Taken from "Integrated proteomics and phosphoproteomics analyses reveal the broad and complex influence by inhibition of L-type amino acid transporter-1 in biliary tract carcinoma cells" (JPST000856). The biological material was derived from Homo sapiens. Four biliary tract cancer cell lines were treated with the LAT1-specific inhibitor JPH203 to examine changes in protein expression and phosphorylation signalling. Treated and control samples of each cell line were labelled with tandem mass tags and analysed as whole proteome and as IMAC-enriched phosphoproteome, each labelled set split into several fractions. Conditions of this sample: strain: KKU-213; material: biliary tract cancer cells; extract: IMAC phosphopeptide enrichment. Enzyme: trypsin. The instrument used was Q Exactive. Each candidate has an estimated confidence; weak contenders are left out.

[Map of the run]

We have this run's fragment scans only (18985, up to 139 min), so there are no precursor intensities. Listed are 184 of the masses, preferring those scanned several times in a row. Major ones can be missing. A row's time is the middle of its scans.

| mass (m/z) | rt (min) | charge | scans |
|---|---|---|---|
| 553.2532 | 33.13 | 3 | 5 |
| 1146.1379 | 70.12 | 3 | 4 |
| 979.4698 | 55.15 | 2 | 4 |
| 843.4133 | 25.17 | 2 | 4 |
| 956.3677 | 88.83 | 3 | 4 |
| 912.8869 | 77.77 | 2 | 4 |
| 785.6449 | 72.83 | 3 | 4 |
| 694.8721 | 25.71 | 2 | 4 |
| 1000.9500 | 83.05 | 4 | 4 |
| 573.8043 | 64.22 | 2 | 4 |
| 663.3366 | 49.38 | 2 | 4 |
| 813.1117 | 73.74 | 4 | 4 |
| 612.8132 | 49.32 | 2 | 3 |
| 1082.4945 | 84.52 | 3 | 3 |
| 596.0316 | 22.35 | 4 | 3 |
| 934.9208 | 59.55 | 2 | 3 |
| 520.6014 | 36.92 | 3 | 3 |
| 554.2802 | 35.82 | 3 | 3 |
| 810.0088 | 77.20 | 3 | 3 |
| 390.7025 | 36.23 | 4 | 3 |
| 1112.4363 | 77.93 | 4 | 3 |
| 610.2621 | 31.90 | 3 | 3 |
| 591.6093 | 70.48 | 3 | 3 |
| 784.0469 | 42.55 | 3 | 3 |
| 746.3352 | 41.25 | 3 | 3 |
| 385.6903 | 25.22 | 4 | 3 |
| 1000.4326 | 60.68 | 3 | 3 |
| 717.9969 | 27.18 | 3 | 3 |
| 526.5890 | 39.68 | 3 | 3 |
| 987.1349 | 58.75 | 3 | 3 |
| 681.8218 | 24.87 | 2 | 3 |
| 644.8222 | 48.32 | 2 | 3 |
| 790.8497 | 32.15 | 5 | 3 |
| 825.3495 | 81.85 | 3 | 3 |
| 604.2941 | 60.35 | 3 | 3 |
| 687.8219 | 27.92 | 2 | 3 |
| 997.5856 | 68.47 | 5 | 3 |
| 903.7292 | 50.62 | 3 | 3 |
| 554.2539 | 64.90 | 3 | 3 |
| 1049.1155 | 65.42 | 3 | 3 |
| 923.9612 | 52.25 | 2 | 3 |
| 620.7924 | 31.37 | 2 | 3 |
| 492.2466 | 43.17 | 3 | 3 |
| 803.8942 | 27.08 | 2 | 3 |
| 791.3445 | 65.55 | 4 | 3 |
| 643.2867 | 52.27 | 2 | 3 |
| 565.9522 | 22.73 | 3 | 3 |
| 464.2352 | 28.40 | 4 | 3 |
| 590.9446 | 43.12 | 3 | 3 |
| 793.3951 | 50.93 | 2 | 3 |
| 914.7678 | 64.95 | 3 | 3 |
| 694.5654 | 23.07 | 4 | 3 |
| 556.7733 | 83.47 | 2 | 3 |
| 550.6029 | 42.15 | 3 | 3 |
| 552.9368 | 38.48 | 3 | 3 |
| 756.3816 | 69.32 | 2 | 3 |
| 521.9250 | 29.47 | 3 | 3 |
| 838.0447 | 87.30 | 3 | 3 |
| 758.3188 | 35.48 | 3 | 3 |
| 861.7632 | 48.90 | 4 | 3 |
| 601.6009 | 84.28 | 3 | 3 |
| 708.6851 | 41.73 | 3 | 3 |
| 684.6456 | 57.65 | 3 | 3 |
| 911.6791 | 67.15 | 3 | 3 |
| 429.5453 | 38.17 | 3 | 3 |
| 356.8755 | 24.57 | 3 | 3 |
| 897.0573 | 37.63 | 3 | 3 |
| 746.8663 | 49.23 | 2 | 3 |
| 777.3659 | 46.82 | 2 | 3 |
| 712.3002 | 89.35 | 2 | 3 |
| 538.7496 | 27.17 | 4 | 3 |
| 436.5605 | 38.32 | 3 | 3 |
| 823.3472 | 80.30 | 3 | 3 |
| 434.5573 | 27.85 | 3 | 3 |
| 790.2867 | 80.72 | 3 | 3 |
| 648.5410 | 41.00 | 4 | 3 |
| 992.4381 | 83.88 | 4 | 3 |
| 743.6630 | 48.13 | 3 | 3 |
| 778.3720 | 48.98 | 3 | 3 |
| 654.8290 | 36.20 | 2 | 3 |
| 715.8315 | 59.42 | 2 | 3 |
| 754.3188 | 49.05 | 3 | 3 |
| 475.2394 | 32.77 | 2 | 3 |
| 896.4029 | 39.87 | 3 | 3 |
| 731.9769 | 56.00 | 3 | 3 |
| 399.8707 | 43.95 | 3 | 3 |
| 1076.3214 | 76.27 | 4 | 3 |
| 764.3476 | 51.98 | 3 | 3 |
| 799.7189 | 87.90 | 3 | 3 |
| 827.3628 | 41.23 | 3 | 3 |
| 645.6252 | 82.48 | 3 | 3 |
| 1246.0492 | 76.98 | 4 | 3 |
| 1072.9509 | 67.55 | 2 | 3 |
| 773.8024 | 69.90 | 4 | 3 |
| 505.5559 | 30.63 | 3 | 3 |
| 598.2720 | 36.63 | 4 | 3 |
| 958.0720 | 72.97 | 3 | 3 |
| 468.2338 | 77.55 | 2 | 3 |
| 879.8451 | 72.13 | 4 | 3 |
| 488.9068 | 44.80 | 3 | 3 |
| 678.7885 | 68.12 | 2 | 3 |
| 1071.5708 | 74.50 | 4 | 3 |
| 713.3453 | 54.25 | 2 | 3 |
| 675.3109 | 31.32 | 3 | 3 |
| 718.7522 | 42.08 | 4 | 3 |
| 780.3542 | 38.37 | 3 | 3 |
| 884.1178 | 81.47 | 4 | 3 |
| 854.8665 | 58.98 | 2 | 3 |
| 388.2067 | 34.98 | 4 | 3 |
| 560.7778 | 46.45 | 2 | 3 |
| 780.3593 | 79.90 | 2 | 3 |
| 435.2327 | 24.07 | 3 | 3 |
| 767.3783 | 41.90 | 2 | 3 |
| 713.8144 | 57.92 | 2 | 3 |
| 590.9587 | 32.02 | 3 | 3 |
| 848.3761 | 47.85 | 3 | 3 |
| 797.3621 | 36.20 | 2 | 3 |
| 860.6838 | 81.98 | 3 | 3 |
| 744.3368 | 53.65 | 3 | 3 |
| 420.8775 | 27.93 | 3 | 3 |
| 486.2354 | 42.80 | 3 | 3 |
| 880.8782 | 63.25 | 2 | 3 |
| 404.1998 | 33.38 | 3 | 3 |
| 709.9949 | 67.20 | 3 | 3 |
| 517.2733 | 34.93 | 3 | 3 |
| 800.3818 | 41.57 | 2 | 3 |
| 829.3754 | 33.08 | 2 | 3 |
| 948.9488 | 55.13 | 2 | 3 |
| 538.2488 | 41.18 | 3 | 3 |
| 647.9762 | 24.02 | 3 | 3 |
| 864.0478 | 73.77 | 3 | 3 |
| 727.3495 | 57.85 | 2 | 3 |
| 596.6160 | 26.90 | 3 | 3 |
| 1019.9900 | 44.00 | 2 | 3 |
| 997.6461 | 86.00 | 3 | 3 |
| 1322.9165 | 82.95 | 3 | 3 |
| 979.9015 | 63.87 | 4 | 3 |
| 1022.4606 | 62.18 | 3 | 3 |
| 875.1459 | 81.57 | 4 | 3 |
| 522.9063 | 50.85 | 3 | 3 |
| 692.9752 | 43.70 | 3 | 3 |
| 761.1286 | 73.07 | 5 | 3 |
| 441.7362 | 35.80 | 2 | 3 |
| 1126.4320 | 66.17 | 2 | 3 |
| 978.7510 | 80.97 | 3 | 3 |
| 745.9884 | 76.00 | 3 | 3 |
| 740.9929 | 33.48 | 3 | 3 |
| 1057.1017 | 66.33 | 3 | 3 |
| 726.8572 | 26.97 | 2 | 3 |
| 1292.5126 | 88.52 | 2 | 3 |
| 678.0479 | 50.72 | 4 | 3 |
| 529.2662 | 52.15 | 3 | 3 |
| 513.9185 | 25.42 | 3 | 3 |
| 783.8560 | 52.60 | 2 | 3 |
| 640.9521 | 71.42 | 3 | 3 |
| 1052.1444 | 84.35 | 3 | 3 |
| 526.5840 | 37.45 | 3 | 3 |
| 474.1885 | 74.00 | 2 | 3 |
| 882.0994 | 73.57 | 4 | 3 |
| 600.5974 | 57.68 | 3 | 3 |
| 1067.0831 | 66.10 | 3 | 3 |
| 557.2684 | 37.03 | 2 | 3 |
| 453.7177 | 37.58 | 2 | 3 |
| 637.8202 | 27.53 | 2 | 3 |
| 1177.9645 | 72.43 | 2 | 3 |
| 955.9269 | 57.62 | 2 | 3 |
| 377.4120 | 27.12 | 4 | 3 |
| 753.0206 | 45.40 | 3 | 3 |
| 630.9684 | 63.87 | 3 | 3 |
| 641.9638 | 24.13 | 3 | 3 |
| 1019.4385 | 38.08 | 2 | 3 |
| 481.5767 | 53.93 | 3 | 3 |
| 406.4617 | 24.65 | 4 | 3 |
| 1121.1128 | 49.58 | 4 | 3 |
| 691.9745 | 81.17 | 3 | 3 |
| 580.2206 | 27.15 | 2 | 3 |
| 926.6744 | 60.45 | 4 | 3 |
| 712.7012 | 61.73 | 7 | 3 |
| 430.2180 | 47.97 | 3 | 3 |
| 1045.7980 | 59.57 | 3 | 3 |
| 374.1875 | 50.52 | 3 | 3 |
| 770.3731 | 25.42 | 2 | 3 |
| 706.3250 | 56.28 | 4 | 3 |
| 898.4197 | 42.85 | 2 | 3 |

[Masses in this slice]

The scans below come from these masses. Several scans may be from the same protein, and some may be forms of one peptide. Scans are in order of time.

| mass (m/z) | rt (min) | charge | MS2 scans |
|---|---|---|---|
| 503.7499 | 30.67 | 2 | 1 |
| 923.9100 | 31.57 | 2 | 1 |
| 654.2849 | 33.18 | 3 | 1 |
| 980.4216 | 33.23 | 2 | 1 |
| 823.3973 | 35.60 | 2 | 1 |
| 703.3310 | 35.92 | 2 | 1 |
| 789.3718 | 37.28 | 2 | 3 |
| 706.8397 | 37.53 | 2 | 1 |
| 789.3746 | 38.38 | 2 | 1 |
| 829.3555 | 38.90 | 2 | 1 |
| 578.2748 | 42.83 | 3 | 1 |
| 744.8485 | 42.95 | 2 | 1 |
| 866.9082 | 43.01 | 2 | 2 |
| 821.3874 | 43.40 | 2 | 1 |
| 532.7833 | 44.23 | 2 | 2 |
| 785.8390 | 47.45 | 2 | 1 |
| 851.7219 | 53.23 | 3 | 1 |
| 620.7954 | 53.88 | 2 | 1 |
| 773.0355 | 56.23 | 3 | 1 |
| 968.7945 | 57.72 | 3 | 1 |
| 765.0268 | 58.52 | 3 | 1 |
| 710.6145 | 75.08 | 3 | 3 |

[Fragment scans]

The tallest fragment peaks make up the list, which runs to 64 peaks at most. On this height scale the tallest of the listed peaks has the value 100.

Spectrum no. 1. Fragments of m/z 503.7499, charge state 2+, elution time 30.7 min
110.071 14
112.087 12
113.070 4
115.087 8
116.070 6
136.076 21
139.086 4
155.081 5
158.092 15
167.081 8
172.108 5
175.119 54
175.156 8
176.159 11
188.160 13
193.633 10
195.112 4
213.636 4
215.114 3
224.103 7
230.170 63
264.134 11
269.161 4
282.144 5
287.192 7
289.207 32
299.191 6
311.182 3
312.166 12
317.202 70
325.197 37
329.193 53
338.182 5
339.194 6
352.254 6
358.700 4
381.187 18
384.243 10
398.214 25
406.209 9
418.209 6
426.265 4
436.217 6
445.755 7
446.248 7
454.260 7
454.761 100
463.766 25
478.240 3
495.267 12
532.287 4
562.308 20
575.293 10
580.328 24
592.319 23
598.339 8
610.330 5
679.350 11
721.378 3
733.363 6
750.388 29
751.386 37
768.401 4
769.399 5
Possible sequences:
- [TMT6plex]-SPPS[Phospho]PGR (prob. 99%)
From: Lamin-B2 (LMNB2, Q03252) (or a close relative)
Peak identities: p-98(2+) 454.76 | b_1 317.20 | whole tag 230.17 | y_1 175.12 | y_3 329.19 | a_1 289.21 | y_4-98 398.21 | b_4-98 580.33 | y_6-98 592.32 | y_1-17 158.09 | y_5-98 495.27 | y_3-17 312.17 | R-17 immonium 112.09 | int PG 155.08 | int PP 195.11 | y_3-18 311.18 | y_2-17 215.11

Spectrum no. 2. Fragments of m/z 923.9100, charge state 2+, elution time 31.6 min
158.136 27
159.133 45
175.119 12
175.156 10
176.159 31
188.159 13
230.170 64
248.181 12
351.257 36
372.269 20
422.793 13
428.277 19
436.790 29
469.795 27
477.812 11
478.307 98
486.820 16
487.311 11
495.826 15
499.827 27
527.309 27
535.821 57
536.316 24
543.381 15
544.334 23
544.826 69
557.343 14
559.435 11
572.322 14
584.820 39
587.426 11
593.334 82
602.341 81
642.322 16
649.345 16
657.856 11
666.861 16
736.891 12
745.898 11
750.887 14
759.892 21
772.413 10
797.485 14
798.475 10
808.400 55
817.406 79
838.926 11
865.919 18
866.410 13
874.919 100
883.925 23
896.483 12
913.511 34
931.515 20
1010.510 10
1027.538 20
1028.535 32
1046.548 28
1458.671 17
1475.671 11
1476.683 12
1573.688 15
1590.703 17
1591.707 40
Possible sequences: no reliable match

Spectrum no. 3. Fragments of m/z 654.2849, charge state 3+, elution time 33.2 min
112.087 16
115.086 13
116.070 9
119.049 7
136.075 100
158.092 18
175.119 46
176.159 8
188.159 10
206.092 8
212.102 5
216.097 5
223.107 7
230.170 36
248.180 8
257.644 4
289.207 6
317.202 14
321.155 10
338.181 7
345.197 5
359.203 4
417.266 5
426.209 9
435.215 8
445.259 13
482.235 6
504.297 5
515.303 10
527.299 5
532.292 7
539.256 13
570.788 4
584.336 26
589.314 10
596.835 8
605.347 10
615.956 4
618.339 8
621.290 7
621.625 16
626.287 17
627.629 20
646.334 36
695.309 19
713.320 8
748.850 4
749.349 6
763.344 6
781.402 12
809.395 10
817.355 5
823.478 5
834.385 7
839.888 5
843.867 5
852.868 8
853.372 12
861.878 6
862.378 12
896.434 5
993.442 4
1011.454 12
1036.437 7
Possible sequences:
- [TMT6plex]-SQSGGYSDRS[Phospho]SGGSYR via the M+1 peak (prob. 90%)
- [TMT6plex]-SQSGGYSDRSS[Phospho]GGSYR via the M+1 peak (prob. 5%)
Same sequence; the site is what is uncertain.
From: Cold-inducible RNA-binding protein (CIRBP, Q14011)
Peak identities under the best match: Y immonium 136.08 | y_1 175.12 | whole tag 230.17 | b_5 646.33 | y_7-98 695.31 | y_1-17 158.09 | y_6 626.29 | p-98(3+) M+1 621.63 | R-17 immonium 112.09 | b_1 317.20 | b_2 445.26 | y_5 539.26 | b_8 1011.45 | a_6 781.40 | y_2-17 321.16 | b_6 809.40 | b_4 589.31 | y_8-98(2+) 426.21 | a_5 618.34 | b_3 532.29 | p-98(3+) 621.29 | y_2 338.18 | a_1 289.21 | y_4 482.24 | a_2 417.27 | b_7 896.43 | a_3 504.30 | int QS 216.10 | b_8-18 993.44

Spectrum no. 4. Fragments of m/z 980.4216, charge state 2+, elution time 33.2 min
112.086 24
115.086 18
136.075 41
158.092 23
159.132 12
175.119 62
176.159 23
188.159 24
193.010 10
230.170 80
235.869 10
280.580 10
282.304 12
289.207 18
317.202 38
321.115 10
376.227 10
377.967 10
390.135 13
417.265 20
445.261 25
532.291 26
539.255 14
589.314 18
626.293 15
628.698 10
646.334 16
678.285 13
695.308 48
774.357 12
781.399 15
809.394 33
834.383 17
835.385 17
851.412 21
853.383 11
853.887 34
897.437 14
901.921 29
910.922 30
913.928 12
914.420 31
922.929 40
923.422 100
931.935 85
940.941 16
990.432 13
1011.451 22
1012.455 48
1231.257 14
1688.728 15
Possible sequences:
- [TMT6plex]-SQSGGYSDRS[Phospho]SGGSYR (prob. 50%)
- [TMT6plex]-SQSGGYSDRSS[Phospho]GGSYR (prob. 45%)
Same sequence; the site is what is uncertain.
From: Cold-inducible RNA-binding protein (CIRBP, Q14011)
Peak identities under the best match: whole tag 230.17 | y_1 175.12 | y_7-98 695.31 | Y immonium 136.08 | b_1 317.20 | b_6 809.39 | b_3 532.29 | b_2 445.26 | R-17 immonium 112.09 | y_1-17 158.09 | b_8 1011.45 | y_8-98 851.41 | a_2 417.27 | a_1 289.21 | b_4 589.31 | b_5 646.33 | y_6 626.29 | a_6 781.40 | y_5 539.26

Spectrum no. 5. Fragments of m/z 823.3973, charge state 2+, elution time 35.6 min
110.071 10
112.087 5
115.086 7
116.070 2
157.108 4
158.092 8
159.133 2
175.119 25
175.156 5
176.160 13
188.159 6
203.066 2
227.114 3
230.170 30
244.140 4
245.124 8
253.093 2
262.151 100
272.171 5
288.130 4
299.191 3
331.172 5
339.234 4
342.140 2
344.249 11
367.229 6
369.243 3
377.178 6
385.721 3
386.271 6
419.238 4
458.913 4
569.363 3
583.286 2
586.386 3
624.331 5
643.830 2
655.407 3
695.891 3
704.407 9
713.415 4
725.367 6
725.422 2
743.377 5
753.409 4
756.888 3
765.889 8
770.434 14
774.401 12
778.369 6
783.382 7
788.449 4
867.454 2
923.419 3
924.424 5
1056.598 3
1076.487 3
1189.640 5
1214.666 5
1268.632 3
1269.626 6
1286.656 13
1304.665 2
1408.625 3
Possible sequences:
- [TMT6plex]-RTVSDNS[Phospho]LSN[Deamidated]SR (prob. 80%)
From: Formin-binding protein 1 (FNBP1, Q96RU3), if the peptide is right
Peak identities: y_2 262.15 | whole tag 230.17 | y_1 175.12 | b_5-18 770.43 | b_10-98 1286.66 | p-98(2+) 774.40 | y_2-17 245.12 | y_1-17 158.09 | b_1 386.27 | y_3 377.18 | R-17 immonium 112.09 | y_2-18 244.14 | b_5 788.45 | y_1-18 157.11 | b_3-17 569.36 | b_3 586.39 | b_4-18 655.41 | b_10-98(2+) 643.83 | int SD 203.07

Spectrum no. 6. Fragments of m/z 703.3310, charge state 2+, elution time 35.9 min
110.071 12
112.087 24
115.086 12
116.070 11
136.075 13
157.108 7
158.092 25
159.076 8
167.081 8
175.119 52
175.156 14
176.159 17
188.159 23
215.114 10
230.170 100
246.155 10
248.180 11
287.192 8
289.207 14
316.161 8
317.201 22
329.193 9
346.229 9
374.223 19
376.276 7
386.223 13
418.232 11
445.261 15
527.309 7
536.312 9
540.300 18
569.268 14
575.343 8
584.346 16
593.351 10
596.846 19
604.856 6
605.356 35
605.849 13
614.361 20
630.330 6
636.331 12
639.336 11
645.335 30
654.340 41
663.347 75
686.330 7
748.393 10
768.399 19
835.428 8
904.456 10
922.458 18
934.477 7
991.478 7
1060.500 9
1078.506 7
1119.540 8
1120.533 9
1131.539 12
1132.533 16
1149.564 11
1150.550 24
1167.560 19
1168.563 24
Possible sequences:
- [TMT6plex]-SS[Phospho]SSGSLSATGR (prob. 65%)
From: Lamin-B2 (LMNB2, Q03252), if the peptide is right
Peak identities: whole tag 230.17 | y_1 175.12 | p-98(2+) 654.34 | y_1-17 158.09 | R-17 immonium 112.09 | b_1 317.20 | y_10 922.46 | a_1 289.21 | b_2-98 386.22 | y_8 748.39 | y_2-17 215.11 | b_8-98 904.46 | y_9 835.43 | y_3-17 316.16 | y_11-98 991.48 | y_1-18 157.11

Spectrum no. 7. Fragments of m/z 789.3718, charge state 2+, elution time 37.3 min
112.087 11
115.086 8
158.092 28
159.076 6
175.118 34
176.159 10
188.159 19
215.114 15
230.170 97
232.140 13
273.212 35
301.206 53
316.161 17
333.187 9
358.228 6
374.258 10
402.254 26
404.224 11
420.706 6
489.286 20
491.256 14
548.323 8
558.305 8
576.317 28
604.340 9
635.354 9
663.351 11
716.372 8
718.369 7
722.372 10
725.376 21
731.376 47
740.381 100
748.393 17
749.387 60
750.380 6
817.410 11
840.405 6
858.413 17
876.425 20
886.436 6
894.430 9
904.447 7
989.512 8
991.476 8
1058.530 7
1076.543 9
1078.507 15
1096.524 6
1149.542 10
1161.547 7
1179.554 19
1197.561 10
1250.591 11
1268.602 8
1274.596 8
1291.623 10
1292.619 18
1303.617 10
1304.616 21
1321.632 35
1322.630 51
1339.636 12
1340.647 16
Possible sequences:
- [TMT6plex]-ATSSSS[Phospho]GSLSATGR (prob. 55%)
- [TMT6plex]-ATSSSSGS[Phospho]LSATGR (prob. 40%)
Same sequence; the site is what is uncertain.
From: Lamin-B2 (LMNB2, Q03252)
Peak identities under the best match: p-98(2+) 740.38 | whole tag 230.17 | b_1 301.21 | a_1 273.21 | y_1 175.12 | b_4 576.32 | y_1-17 158.09 | b_2 402.25 | b_3 489.29 | b_8-98 876.43 | y_13-98 1179.55 | y_3-17 316.16 | y_8 748.39 | y_12-98 1078.51 | y_2-17 215.11 | y_5 491.26 | y_2 232.14 | R-17 immonium 112.09 | y_4 404.22 | b_5 663.35 | y_9-98 817.41 | a_2 374.26 | y_6 604.34 | y_3 333.19 | b_10-98 1076.54 | a_5 635.35 | y_11-98 991.48 | a_4 548.32 | b_9-98 989.51 | b_4-18 558.31 | y_10-98 904.45 | int SA 159.08

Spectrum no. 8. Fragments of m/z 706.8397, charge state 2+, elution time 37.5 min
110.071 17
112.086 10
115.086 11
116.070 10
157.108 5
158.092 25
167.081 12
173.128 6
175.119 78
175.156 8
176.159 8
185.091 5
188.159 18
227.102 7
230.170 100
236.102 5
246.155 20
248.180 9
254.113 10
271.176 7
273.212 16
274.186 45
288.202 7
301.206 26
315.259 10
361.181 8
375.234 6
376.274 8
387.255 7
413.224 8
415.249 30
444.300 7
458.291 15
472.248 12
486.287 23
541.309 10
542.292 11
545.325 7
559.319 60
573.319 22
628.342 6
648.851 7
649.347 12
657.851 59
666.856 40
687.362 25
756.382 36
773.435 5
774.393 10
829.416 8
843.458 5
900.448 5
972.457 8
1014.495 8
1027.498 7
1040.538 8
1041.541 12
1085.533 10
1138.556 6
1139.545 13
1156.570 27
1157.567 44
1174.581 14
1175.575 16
Possible sequences:
- [TMT6plex]-ANASNS[Phospho]PSSLR (prob. 98%)
From: BEN domain-containing protein 3 (BEND3, Q5T5X7)
Peak identities: whole tag 230.17 | y_1 175.12 | y_5 559.32 | p-98(2+) 657.85 | b_6-98 756.38 | b_2 415.25 | b_1 301.21 | y_1-17 158.09 | b_5 687.36 | b_3 486.29 | b_4 573.32 | a_1 273.21 | a_3 458.29 | int PS-18 167.08 | y_5-17 542.29 | R-17 immonium 112.09 | y_5-18 541.31 | y_10-98 1014.50 | y_8-98 829.42 | y_2-17 271.18 | a_2 387.26 | y_2 288.20 | a_4 545.33 | b_9-98 1027.50 | y_3 375.23 | y_6-98 628.34 | y_1-18 157.11 | y_9-98 900.45 | int PS 185.09

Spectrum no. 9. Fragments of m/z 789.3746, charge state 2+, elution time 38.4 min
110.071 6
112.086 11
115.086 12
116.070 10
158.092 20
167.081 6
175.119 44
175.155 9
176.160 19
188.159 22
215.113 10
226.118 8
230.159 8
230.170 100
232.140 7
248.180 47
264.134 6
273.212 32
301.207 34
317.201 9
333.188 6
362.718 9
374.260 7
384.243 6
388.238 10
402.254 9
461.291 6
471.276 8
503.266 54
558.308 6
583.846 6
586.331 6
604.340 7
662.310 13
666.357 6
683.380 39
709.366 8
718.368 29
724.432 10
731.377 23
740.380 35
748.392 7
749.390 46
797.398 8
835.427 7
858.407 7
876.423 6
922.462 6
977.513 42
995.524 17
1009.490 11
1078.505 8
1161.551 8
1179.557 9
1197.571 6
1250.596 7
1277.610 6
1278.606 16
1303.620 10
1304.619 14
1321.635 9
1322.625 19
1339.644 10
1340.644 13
Possible sequences:
- [TMT6plex]-ATS[Phospho]SSSGSLSATGR (prob. 90%)
From: Lamin-B2 (LMNB2, Q03252)
Peak identities: whole tag 230.17 | y_1 175.12 | p-98(2+) 740.38 | b_1 301.21 | a_1 273.21 | y_1-17 158.09 | y_11 1009.49 | R-17 immonium 112.09 | y_2-17 215.11 | b_2 402.25 | y_13-98 1179.56 | y_12-98 1078.51 | b_3-98 471.28 | y_8 748.39 | y_2 232.14 | y_9 835.43 | a_2 374.26 | y_6 604.34 | b_8-98 876.42 | y_3 333.19 | y_10 922.46 | b_4-98 558.31 | y_6-18 586.33 | b_2-18 384.24

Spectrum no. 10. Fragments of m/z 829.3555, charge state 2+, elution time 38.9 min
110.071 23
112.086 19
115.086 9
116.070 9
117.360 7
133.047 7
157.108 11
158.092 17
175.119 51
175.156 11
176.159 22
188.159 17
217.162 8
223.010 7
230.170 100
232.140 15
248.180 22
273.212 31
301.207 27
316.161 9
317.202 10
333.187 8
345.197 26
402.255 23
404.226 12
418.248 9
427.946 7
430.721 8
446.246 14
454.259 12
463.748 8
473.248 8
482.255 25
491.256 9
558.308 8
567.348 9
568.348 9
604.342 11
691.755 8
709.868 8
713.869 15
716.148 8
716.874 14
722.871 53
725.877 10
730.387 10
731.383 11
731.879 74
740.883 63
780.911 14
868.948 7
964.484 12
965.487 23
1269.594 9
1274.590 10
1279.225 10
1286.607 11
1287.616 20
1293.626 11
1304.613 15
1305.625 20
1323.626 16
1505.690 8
Possible sequences:
- [TMT6plex]-ATS[Phospho]SSSGS[Phospho]LSATGR (prob. 20%)
- [TMT6plex]-ATSS[Phospho]SSGS[Phospho]LSATGR (prob. 15%)
- [TMT6plex]-ATSSSS[Phospho]GS[Phospho]LSATGR (prob. 10%)
- [TMT6plex]-ATSSS[Phospho]SGS[Phospho]LSATGR (prob. 10%)
Same sequence; the site is what is uncertain.
From: Lamin-B2 (LMNB2, Q03252), if the peptide is right
Peak identities under the best match: whole tag 230.17 | y_1 175.12 | a_1 273.21 | b_1 301.21 | b_2 402.26 | R-17 immonium 112.09 | y_1-17 158.09 | y_2 232.14 | y_4 404.23 | y_6 604.34 | y_1-18 157.11 | y_8-98 730.39 | y_5 491.26 | y_3-17 316.16 | b_4-98 558.31 | y_3 333.19 | y_5-18 473.25

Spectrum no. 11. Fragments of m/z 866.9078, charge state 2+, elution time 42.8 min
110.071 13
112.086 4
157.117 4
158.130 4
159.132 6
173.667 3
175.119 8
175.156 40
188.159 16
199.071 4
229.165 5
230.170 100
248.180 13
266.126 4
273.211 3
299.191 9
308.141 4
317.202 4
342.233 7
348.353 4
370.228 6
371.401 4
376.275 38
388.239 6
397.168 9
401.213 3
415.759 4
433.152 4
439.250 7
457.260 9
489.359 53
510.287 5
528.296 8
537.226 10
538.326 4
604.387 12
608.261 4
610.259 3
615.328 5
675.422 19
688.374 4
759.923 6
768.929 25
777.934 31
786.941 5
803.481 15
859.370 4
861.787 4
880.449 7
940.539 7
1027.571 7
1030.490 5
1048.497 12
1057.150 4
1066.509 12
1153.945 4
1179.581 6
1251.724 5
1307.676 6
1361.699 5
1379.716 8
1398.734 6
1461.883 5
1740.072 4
Possible sequences:
- [TMT6plex]-S[Phospho]ASAS[Phospho]HQADIK[TMT6plex] (prob. 55%)
- [TMT6plex]-S[Phospho]AS[Phospho]ASHQADIK[TMT6plex] (prob. 30%)
- [TMT6plex]-SAS[Phospho]AS[Phospho]HQADIK[TMT6plex] (prob. 10%)
Same sequence; the site is what is uncertain.
From: Delta(14)-sterol reductase LBR (LBR, Q14739)
Peak identities under the best match: whole tag 230.17 | y_2 489.36 | y_1 376.28 | y_4 675.42 | y_5 803.48 | H immonium 110.07 | y_3 604.39 | b_3-18 537.23 | b_3-98 457.26 | b_1 397.17 | b_4-98 528.30 | y_6 940.54 | b_2-98 370.23 | b_4-18 608.26

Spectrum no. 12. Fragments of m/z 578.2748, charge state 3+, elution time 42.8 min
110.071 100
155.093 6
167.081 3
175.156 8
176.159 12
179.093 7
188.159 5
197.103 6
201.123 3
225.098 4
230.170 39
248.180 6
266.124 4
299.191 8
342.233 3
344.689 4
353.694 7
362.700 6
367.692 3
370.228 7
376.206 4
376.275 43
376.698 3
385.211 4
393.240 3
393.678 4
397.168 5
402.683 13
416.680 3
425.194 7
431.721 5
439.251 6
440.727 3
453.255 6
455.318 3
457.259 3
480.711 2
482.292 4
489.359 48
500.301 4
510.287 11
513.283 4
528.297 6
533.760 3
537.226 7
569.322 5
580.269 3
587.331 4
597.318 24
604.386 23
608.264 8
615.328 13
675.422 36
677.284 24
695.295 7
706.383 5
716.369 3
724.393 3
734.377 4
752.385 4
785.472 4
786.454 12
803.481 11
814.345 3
Possible sequences:
- [TMT6plex]-S[Phospho]ASAS[Phospho]HQADIK[TMT6plex] (prob. 95%)
From: Delta(14)-sterol reductase LBR (LBR, Q14739)
Peak identities: H immonium 110.07 | y_2 489.36 | y_1 376.28 | whole tag 230.17 | y_4 675.42 | y_3 604.39 | y_5-17 786.45 | y_5 803.48 | b_4-18 608.26 | b_5-98 695.30 | b_2-98 370.23 | b_3-18 537.23 | b_4-98 528.30 | b_1 397.17 | int HQ 266.12 | y_5-18 785.47 | b_6-98(2+) 416.68 | y_5-18(2+) 393.24 | b_3-98 457.26 | b_7-98(2+) 480.71

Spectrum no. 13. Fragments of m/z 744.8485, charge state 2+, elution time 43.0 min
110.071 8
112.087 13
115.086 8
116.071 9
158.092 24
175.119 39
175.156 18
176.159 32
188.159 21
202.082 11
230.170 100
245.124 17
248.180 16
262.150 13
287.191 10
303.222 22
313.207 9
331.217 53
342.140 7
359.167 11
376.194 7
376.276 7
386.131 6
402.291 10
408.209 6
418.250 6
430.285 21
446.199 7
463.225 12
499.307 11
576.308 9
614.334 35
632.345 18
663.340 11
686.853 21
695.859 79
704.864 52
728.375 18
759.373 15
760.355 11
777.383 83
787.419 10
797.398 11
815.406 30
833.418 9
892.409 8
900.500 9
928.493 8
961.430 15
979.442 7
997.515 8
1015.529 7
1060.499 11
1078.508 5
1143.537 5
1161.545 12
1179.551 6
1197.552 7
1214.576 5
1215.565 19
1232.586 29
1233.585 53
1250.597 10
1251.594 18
Possible sequences:
- [TMT6plex]-TVS[Phospho]DNSLSNSR (prob. 99%)
From: Formin-binding protein 1 (FNBP1, Q96RU3)
Peak identities: whole tag 230.17 | y_7 777.38 | p-98(2+) 695.86 | b_1 331.22 | y_1 175.12 | b_4-98 614.33 | b_6-98 815.41 | y_1-17 158.09 | a_1 303.22 | b_2 430.29 | b_5-98 728.38 | y_2-17 245.12 | y_7-18 759.37 | y_9-98 961.43 | y_2 262.15 | R-17 immonium 112.09 | y_4 463.23 | int NS 202.08 | b_3-98 499.31 | y_6 663.34 | y_7-17 760.36 | y_10-98 1060.50 | y_3-17 359.17 | a_2 402.29 | y_5 576.31 | b_7-98 928.49 | y_8 892.41 | y_3 376.19 | y_4-17 446.20 | b_8-98 1015.53

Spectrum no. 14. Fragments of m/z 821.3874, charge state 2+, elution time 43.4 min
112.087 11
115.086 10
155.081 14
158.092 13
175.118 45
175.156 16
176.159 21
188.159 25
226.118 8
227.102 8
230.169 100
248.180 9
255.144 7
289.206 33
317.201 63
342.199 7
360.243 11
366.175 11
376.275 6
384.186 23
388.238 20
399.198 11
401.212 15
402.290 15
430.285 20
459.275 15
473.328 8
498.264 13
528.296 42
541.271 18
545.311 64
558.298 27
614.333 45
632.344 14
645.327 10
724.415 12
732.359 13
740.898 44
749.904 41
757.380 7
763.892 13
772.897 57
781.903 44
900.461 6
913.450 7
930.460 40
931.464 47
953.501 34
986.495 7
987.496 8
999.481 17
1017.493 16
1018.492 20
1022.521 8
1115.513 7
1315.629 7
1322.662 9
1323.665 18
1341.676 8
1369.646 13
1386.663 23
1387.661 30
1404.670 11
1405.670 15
Possible sequences:
- [TMT6plex]-SLDS[Phospho]PTSSPGAGTR (prob. 95%)
From: GEM-interacting protein (GMIP, Q9P107)
Peak identities: whole tag 230.17 | b_3 545.31 | b_1 317.20 | y_10 M+1 931.46 | y_1 175.12 | b_4-98 614.33 | y_10 930.46 | a_1 289.21 | y_6 558.30 | int PGAGT 384.19 | b_2 430.29 | y_6-17 541.27 | y_11-98 999.48 | a_2 402.29 | y_8 732.36 | y_1-17 158.09 | R-17 immonium 112.09 | y_7 645.33 | int PGA 226.12 | b_8-98 M+1 987.50 | b_8-98 986.50

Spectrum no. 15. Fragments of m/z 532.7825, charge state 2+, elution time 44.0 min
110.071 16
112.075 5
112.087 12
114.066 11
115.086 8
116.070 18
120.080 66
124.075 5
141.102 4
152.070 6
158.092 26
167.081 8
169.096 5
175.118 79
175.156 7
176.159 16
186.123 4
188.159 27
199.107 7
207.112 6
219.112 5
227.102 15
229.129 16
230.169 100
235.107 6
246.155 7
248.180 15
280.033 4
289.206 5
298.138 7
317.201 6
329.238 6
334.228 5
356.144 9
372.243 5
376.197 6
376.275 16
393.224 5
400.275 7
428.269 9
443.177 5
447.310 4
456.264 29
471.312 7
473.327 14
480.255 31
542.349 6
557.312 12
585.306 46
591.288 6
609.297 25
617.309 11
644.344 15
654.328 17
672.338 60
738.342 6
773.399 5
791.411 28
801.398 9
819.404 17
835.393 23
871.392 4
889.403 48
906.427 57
Possible sequences:
- [TMT6plex]-PEESFAR (prob. 99%)
From: Reticulophagy regulator 3 (RETREG3, Q86VR2)
Peak identities: whole tag 230.17 | y_1 175.12 | F immonium 120.08 | b_4 672.34 | b_3 585.31 | y_4 480.26 | b_2 456.26 | a_5 791.41 | y_1-17 158.09 | y_5 609.30 | b_5 819.40 | b_4-18 654.33 | y_2-17 229.13 | a_4 644.34 | a_3 557.31 | R-17 immonium 112.09 | b_5-18 801.40 | a_2 428.27 | y_2 246.16 | int SF-28 207.11 | y_6 738.34 | y_3-17 376.20 | int SF 235.11 | y_5-18 591.29 | int FA 219.11 | y_3 393.22

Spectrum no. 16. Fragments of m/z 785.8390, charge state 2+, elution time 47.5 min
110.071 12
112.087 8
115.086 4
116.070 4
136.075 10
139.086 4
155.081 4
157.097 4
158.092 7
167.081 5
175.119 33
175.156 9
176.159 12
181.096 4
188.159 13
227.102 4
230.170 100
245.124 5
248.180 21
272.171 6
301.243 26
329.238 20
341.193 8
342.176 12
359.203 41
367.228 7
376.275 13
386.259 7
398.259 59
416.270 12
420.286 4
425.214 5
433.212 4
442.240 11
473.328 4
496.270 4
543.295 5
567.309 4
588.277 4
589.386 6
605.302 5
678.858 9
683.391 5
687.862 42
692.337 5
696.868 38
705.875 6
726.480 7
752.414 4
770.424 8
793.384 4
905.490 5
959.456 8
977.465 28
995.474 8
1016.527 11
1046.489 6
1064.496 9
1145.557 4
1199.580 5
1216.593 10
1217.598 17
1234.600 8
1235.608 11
Possible sequences:
- [TMT6plex]-VS[Phospho]PSTSYT[Phospho]PSR (prob. 95%)
From: Mini-chromosome maintenance complex-binding protein (MCMBP, Q9BTE3)
Peak identities: whole tag 230.17 | b_2-98 398.26 | y_3 359.20 | y_1 175.12 | y_9-98 977.47 | a_1 301.24 | b_1 329.24 | y_3-17 342.18 | y_4-98 442.24 | Y immonium 136.08 | y_3-18 341.19 | b_6-98 770.42 | R-17 immonium 112.09 | y_1-17 158.09 | y_2-17 245.12 | y_6-98 692.34 | b_5-98 683.39 | y_5-98 605.30 | y_7-98 793.38

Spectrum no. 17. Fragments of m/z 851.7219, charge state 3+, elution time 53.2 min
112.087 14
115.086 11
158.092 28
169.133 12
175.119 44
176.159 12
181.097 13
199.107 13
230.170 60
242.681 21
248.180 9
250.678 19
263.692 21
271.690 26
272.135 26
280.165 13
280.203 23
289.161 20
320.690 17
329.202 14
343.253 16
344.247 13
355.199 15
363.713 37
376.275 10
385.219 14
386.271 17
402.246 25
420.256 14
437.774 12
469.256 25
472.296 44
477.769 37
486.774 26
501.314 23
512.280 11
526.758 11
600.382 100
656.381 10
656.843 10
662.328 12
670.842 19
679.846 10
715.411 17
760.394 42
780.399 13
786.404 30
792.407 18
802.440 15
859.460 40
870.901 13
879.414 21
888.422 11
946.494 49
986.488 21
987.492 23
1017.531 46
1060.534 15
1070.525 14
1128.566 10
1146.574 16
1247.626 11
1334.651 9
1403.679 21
Possible sequences:
- [TMT6plex]-RRDS[Phospho]LDS[Phospho]STEASGSDVVLGGR (prob. 75%)
- [TMT6plex]-RRDS[Phospho]LDSS[Phospho]TEASGSDVVLGGR (prob. 20%)
Same sequence; the site is what is uncertain.
From: TBC1 domain family member 30 (TBC1D30, Q9Y2I9)
Peak identities under the best match: y_6 600.38 | whole tag 230.17 | y_10 946.49 | y_11 1017.53 | y_1 175.12 | y_9 859.46 | b_6-98(2+) 477.77 | b_4-98(2+) 363.71 | y_1-17 158.09 | b_2(2+) 271.69 | y_3-17 272.14 | y_4 402.25 | y_5 501.31 | y_15-98 1403.68 | y_3 289.16 | b_3-17(2+) 320.69 | y_7 715.41 | b_1 386.27 | y_12 1146.57 | y_8 802.44 | R-17 immonium 112.09 | b_3(2+) 329.20 | y_4-17 385.22 | b_5-98(2+) 420.26 | y_13 1247.63 | b_6(2+) 526.76 | y_12-18 1128.57 | y_14 1334.65

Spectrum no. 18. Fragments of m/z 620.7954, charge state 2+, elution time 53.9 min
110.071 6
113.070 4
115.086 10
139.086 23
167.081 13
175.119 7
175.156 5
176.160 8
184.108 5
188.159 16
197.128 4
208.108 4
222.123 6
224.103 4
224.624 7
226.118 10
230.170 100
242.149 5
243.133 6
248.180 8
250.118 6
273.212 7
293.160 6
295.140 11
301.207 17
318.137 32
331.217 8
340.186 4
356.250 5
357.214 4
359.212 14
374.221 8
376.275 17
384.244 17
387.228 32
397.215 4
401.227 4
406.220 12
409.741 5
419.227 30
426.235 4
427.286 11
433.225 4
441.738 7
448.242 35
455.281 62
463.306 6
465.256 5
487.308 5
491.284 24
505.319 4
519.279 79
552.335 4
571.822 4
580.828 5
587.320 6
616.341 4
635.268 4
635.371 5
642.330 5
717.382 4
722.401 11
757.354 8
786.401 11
Possible sequences:
- [TMT6plex]-AM[Oxidation]APTS[Phospho]PQI (prob. 99%)
From: Large ribosomal subunit protein bL9m (MRPL9, Q9BYD2)
Peak identities: whole tag 230.17 | b_3 519.28 | b_3-64 455.28 | b_2 448.24 | a_3 491.28 | b_1 301.21 | b_2-64 384.24 | b_6-98 786.40 | a_1 273.21 | y_2-17 243.13 | y_2-18 242.15 | y_3 357.21 | y_3-17 340.19 | y_4-98 426.24 | b_5 717.38 | b_4 616.34 | b_4-64 552.34

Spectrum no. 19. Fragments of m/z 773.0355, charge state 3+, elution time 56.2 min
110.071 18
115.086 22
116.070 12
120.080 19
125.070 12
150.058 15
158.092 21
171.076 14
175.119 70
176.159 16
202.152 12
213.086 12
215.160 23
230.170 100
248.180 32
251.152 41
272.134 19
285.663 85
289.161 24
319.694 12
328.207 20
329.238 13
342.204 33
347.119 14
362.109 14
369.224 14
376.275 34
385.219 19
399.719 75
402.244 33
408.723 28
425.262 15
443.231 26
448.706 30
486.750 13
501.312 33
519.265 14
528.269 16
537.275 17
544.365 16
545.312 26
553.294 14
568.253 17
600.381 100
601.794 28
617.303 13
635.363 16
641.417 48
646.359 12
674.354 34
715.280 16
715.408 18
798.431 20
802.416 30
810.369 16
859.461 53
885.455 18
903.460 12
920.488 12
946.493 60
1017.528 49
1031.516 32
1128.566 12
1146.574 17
Possible sequences:
- [TMT6plex]-RDS[Phospho]LDSSTEASGSDVVLGGR (prob. 99%)
From: TBC1 domain family member 30 (TBC1D30, Q9Y2I9)
Peak identities: whole tag 230.17 | y_6 600.38 | b_3-98(2+) 285.66 | b_5-98(2+) 399.72 | y_1 175.12 | y_10 946.49 | y_9 859.46 | y_11 1017.53 | b_2(2+) 251.15 | y_5 501.31 | b_4-98(2+) 342.20 | y_4 402.24 | b_5(2+) 448.71 | b_9-98(2+) 601.79 | b_6-98(2+) 443.23 | y_3 289.16 | y_1-17 158.09 | b_5-98 798.43 | y_4-17 385.22 | y_3-17 272.13 | y_7 715.41 | b_6-98 885.46 | b_8-98(2+) 537.28 | y_12 1146.57 | b_14-98(2+) 810.37 | int SGSD 347.12 | b_7-98(2+) 486.75 | y_12-18 1128.57

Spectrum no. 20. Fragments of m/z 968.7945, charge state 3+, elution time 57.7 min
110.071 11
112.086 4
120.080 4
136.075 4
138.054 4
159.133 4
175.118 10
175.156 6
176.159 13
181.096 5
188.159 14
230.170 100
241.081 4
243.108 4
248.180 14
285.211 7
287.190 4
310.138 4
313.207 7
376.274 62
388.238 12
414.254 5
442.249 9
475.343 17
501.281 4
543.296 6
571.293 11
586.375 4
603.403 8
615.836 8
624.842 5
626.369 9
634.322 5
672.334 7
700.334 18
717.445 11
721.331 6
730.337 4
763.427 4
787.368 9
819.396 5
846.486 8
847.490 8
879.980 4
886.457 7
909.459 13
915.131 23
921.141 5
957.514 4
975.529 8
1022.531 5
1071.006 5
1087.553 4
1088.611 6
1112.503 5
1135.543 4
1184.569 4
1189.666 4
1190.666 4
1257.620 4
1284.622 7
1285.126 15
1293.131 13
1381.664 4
Possible sequences:
- [TMT6plex]-M[Oxidation]EEES[Phospho]QSQGRDLTLEENQVK[TMT6plex] (prob. 60%)
- [TMT6plex]-M[Oxidation]EEESQS[Phospho]QGRDLTLEENQVK[TMT6plex] (prob. 35%)
Same sequence; the site is what is uncertain.
From: Structural maintenance of chromosomes protein 1A (SMC1A, Q14683)
Peak identities under the best match: whole tag 230.17 | y_1 376.27 | b_4-64 700.33 | y_2 475.34 | b_3-64 571.29 | y_4 717.45 | b_2-64 442.25 | y_5 M+1 847.49 | y_3 603.40 | y_5 846.49 | y_6 975.53 | y_7 1088.61 | y_17(2+) 1135.54 | y_6-18 957.51 | y_13(2+) 879.98 | y_8 M+1 1190.67 | y_3-17 586.38 | y_8 1189.67 | R-17 immonium 112.09

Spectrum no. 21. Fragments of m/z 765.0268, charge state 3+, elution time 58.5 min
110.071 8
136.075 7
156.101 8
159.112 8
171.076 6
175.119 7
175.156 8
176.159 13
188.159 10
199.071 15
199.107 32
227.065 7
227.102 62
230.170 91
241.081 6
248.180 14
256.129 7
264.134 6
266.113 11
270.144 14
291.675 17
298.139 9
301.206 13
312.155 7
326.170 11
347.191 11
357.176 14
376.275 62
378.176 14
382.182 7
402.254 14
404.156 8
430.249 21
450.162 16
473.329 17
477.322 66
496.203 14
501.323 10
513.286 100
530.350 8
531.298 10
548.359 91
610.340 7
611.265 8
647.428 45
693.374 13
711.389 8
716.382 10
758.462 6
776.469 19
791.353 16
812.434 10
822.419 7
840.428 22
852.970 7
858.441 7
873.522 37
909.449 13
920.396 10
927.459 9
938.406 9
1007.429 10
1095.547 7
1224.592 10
Possible sequences:
- [TMT6plex]-AET[Phospho]PTESVS[Phospho]EPEVATK[TMT6plex] (prob. 90%)
- [TMT6plex]-AET[Phospho]PTES[Phospho]VSEPEVATK[TMT6plex] (prob. 10%)
Same sequence; the site is what is uncertain.
From: DNA ligase 1 (LIG1, P18858)
Peak identities under the best match: b_3-98 513.29 | y_3 548.36 | whole tag 230.17 | y_2 477.32 | int EP 227.10 | y_1 376.28 | y_4 647.43 | y_6 873.52 | int PT 199.11 | b_6-98 840.43 | b_2 430.25 | y_5 776.47 | b_5-18 791.35 | a_2 402.25 | b_1 301.21 | int PEV 326.17 | b_7-18 1007.43 | b_6-18 920.40 | b_7-98 927.46 | b_6 938.41 | y_3-18 530.35 | b_3 611.27 | b_5-98 711.39 | b_4-98 610.34 | y_5-18 758.46

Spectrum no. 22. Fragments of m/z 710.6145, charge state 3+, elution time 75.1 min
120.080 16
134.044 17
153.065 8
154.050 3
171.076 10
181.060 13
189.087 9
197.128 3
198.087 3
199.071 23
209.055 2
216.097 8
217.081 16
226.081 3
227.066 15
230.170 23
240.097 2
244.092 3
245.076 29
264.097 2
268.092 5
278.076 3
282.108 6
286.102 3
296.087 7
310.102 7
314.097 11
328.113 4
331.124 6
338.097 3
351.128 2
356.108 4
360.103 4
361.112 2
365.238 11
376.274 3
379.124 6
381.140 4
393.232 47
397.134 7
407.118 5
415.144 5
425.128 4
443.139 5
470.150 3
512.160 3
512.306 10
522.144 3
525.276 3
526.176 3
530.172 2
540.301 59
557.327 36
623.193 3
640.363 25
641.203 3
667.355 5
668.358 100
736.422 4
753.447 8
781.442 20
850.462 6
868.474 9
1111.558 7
Possible sequences:
- [TMT6plex]-YFQISQDEDES[Phospho]ESED (prob. 60%)
- [TMT6plex]-YFQISQDEDESES[Phospho]ED (prob. 35%)
Same sequence; the site is what is uncertain.
From: Ribosomal protein eL22-like (RPL22L1, Q6P5R6)
Peak identities under the best match: b_3 668.36 | b_2 540.30 | b_1 393.23 | y_2-18 245.08 | a_3 640.36 | int ES-18 199.07 | whole tag 230.17 | b_4 781.44 | y_1 134.04 | F immonium 120.08 | int ES 217.08 | a_1 365.24 | a_2 512.31 | int ES-28 189.09 | b_5 868.47 | int SQ 216.10 | a_4 753.45 | b_7 1111.56 | int SQD 331.12 | b_5-18 850.46 | int DED 360.10 | int SQ-18 198.09 | int QD 244.09

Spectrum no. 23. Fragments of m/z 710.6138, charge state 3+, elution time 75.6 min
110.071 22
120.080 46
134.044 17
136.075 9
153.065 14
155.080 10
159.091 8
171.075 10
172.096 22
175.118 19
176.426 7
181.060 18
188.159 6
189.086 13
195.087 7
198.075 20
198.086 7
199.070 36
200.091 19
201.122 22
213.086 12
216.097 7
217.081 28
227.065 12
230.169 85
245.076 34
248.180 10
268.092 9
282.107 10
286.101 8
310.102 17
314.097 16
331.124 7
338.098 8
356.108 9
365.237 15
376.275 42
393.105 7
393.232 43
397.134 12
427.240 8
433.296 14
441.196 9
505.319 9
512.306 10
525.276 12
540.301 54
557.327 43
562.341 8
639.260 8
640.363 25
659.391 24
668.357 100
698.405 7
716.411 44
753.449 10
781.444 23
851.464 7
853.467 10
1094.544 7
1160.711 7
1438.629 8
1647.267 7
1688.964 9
Possible sequences:
- [TMT6plex]-YFQIS[Phospho]QDEDESESED (prob. 45%)
- [TMT6plex]-YFQISQDEDES[Phospho]ESED (prob. 25%)
- [TMT6plex]-YFQISQDEDESES[Phospho]ED (prob. 15%)
Same sequence; the site is what is uncertain.
From: Ribosomal protein eL22-like (RPL22L1, Q6P5R6)
Peak identities under the best match: b_3 668.36 | whole tag 230.17 | b_2 540.30 | F immonium 120.08 | b_1 393.23 | y_2-18 245.08 | a_3 640.36 | b_4 781.44 | y_1 134.04 | a_1 365.24 | a_2 512.31 | a_4 753.45 | Y immonium 136.08

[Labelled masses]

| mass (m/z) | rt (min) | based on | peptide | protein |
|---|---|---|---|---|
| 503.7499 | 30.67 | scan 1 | [TMT6plex]-SPPS[Phospho]PGR | LMNB2 (or a close relative) |
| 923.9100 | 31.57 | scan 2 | unlabelled | - |
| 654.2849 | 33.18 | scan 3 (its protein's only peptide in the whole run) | [TMT6plex]-SQSGGYSDRS[Phospho]SGGSYR via the M+1 peak (site uncertain) | CIRBP (rests on one peptide) |
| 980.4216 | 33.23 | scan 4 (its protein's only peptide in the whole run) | [TMT6plex]-SQSGGYSDRS[Phospho]SGGSYR (site uncertain) | CIRBP (rests on one peptide) |
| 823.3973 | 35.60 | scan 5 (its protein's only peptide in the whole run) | [TMT6plex]-RTVSDNS[Phospho]LSN[Deamidated]SR (uncertain) | FNBP1, if the peptide is right (rests on one peptide) |
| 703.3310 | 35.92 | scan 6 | [TMT6plex]-SS[Phospho]SSGSLSATGR (uncertain) | LMNB2, if the peptide is right |
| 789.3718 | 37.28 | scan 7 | [TMT6plex]-ATSSSS[Phospho]GSLSATGR (site uncertain) | LMNB2 |
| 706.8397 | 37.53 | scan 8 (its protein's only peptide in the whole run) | [TMT6plex]-ANASNS[Phospho]PSSLR | BEND3 (rests on one peptide) |
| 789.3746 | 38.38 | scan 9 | [TMT6plex]-ATS[Phospho]SSSGSLSATGR | LMNB2 |
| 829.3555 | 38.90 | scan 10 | [TMT6plex]-ATS[Phospho]SSSGS[Phospho]LSATGR (only a guess) | LMNB2, if the peptide is right |
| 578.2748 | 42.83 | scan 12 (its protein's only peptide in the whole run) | [TMT6plex]-S[Phospho]ASAS[Phospho]HQADIK[TMT6plex] | LBR (rests on one peptide) |
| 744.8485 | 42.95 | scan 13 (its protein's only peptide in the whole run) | [TMT6plex]-TVS[Phospho]DNSLSNSR | FNBP1 (rests on one peptide) |
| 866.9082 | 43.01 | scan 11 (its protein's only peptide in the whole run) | [TMT6plex]-S[Phospho]ASAS[Phospho]HQADIK[TMT6plex] (site uncertain) | LBR (rests on one peptide) |
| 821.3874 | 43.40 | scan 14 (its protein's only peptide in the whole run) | [TMT6plex]-SLDS[Phospho]PTSSPGAGTR | GMIP (rests on one peptide) |
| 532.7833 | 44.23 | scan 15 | [TMT6plex]-PEESFAR | RETREG3 |
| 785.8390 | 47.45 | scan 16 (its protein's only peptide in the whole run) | [TMT6plex]-VS[Phospho]PSTSYT[Phospho]PSR | MCMBP (rests on one peptide) |
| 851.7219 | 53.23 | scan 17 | [TMT6plex]-RRDS[Phospho]LDS[Phospho]STEASGSDVVLGGR (site uncertain) | TBC1D30 |
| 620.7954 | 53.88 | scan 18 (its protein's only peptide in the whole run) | [TMT6plex]-AM[Oxidation]APTS[Phospho]PQI | MRPL9 (rests on one peptide) |
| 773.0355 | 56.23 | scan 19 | [TMT6plex]-RDS[Phospho]LDSSTEASGSDVVLGGR | TBC1D30 |
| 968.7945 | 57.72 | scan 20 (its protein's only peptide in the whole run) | [TMT6plex]-M[Oxidation]EEES[Phospho]QSQGRDLTLEENQVK[TMT6plex] (site uncertain) | SMC1A (rests on one peptide) |
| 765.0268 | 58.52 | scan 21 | [TMT6plex]-AET[Phospho]PTESVS[Phospho]EPEVATK[TMT6plex] (site uncertain) | LIG1 |
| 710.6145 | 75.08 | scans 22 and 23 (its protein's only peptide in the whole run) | [TMT6plex]-YFQISQDEDES[Phospho]ESED (site uncertain) | RPL22L1 (rests on one peptide) |

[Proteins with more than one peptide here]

- Scans 1, 7 and 9: 2 peptides of Lamin-B2 (LMNB2, Q03252). These scans cover residues 2-8 and 417-430 of its 620 residues. 1 of the peptides could also come from a close relative. Scans 6 and 10 may belong here too.
- Scans 17 and 19: 2 peptides of TBC1 domain family member 30 (TBC1D30, Q9Y2I9). These scans cover residues 111-131 of its 924 residues.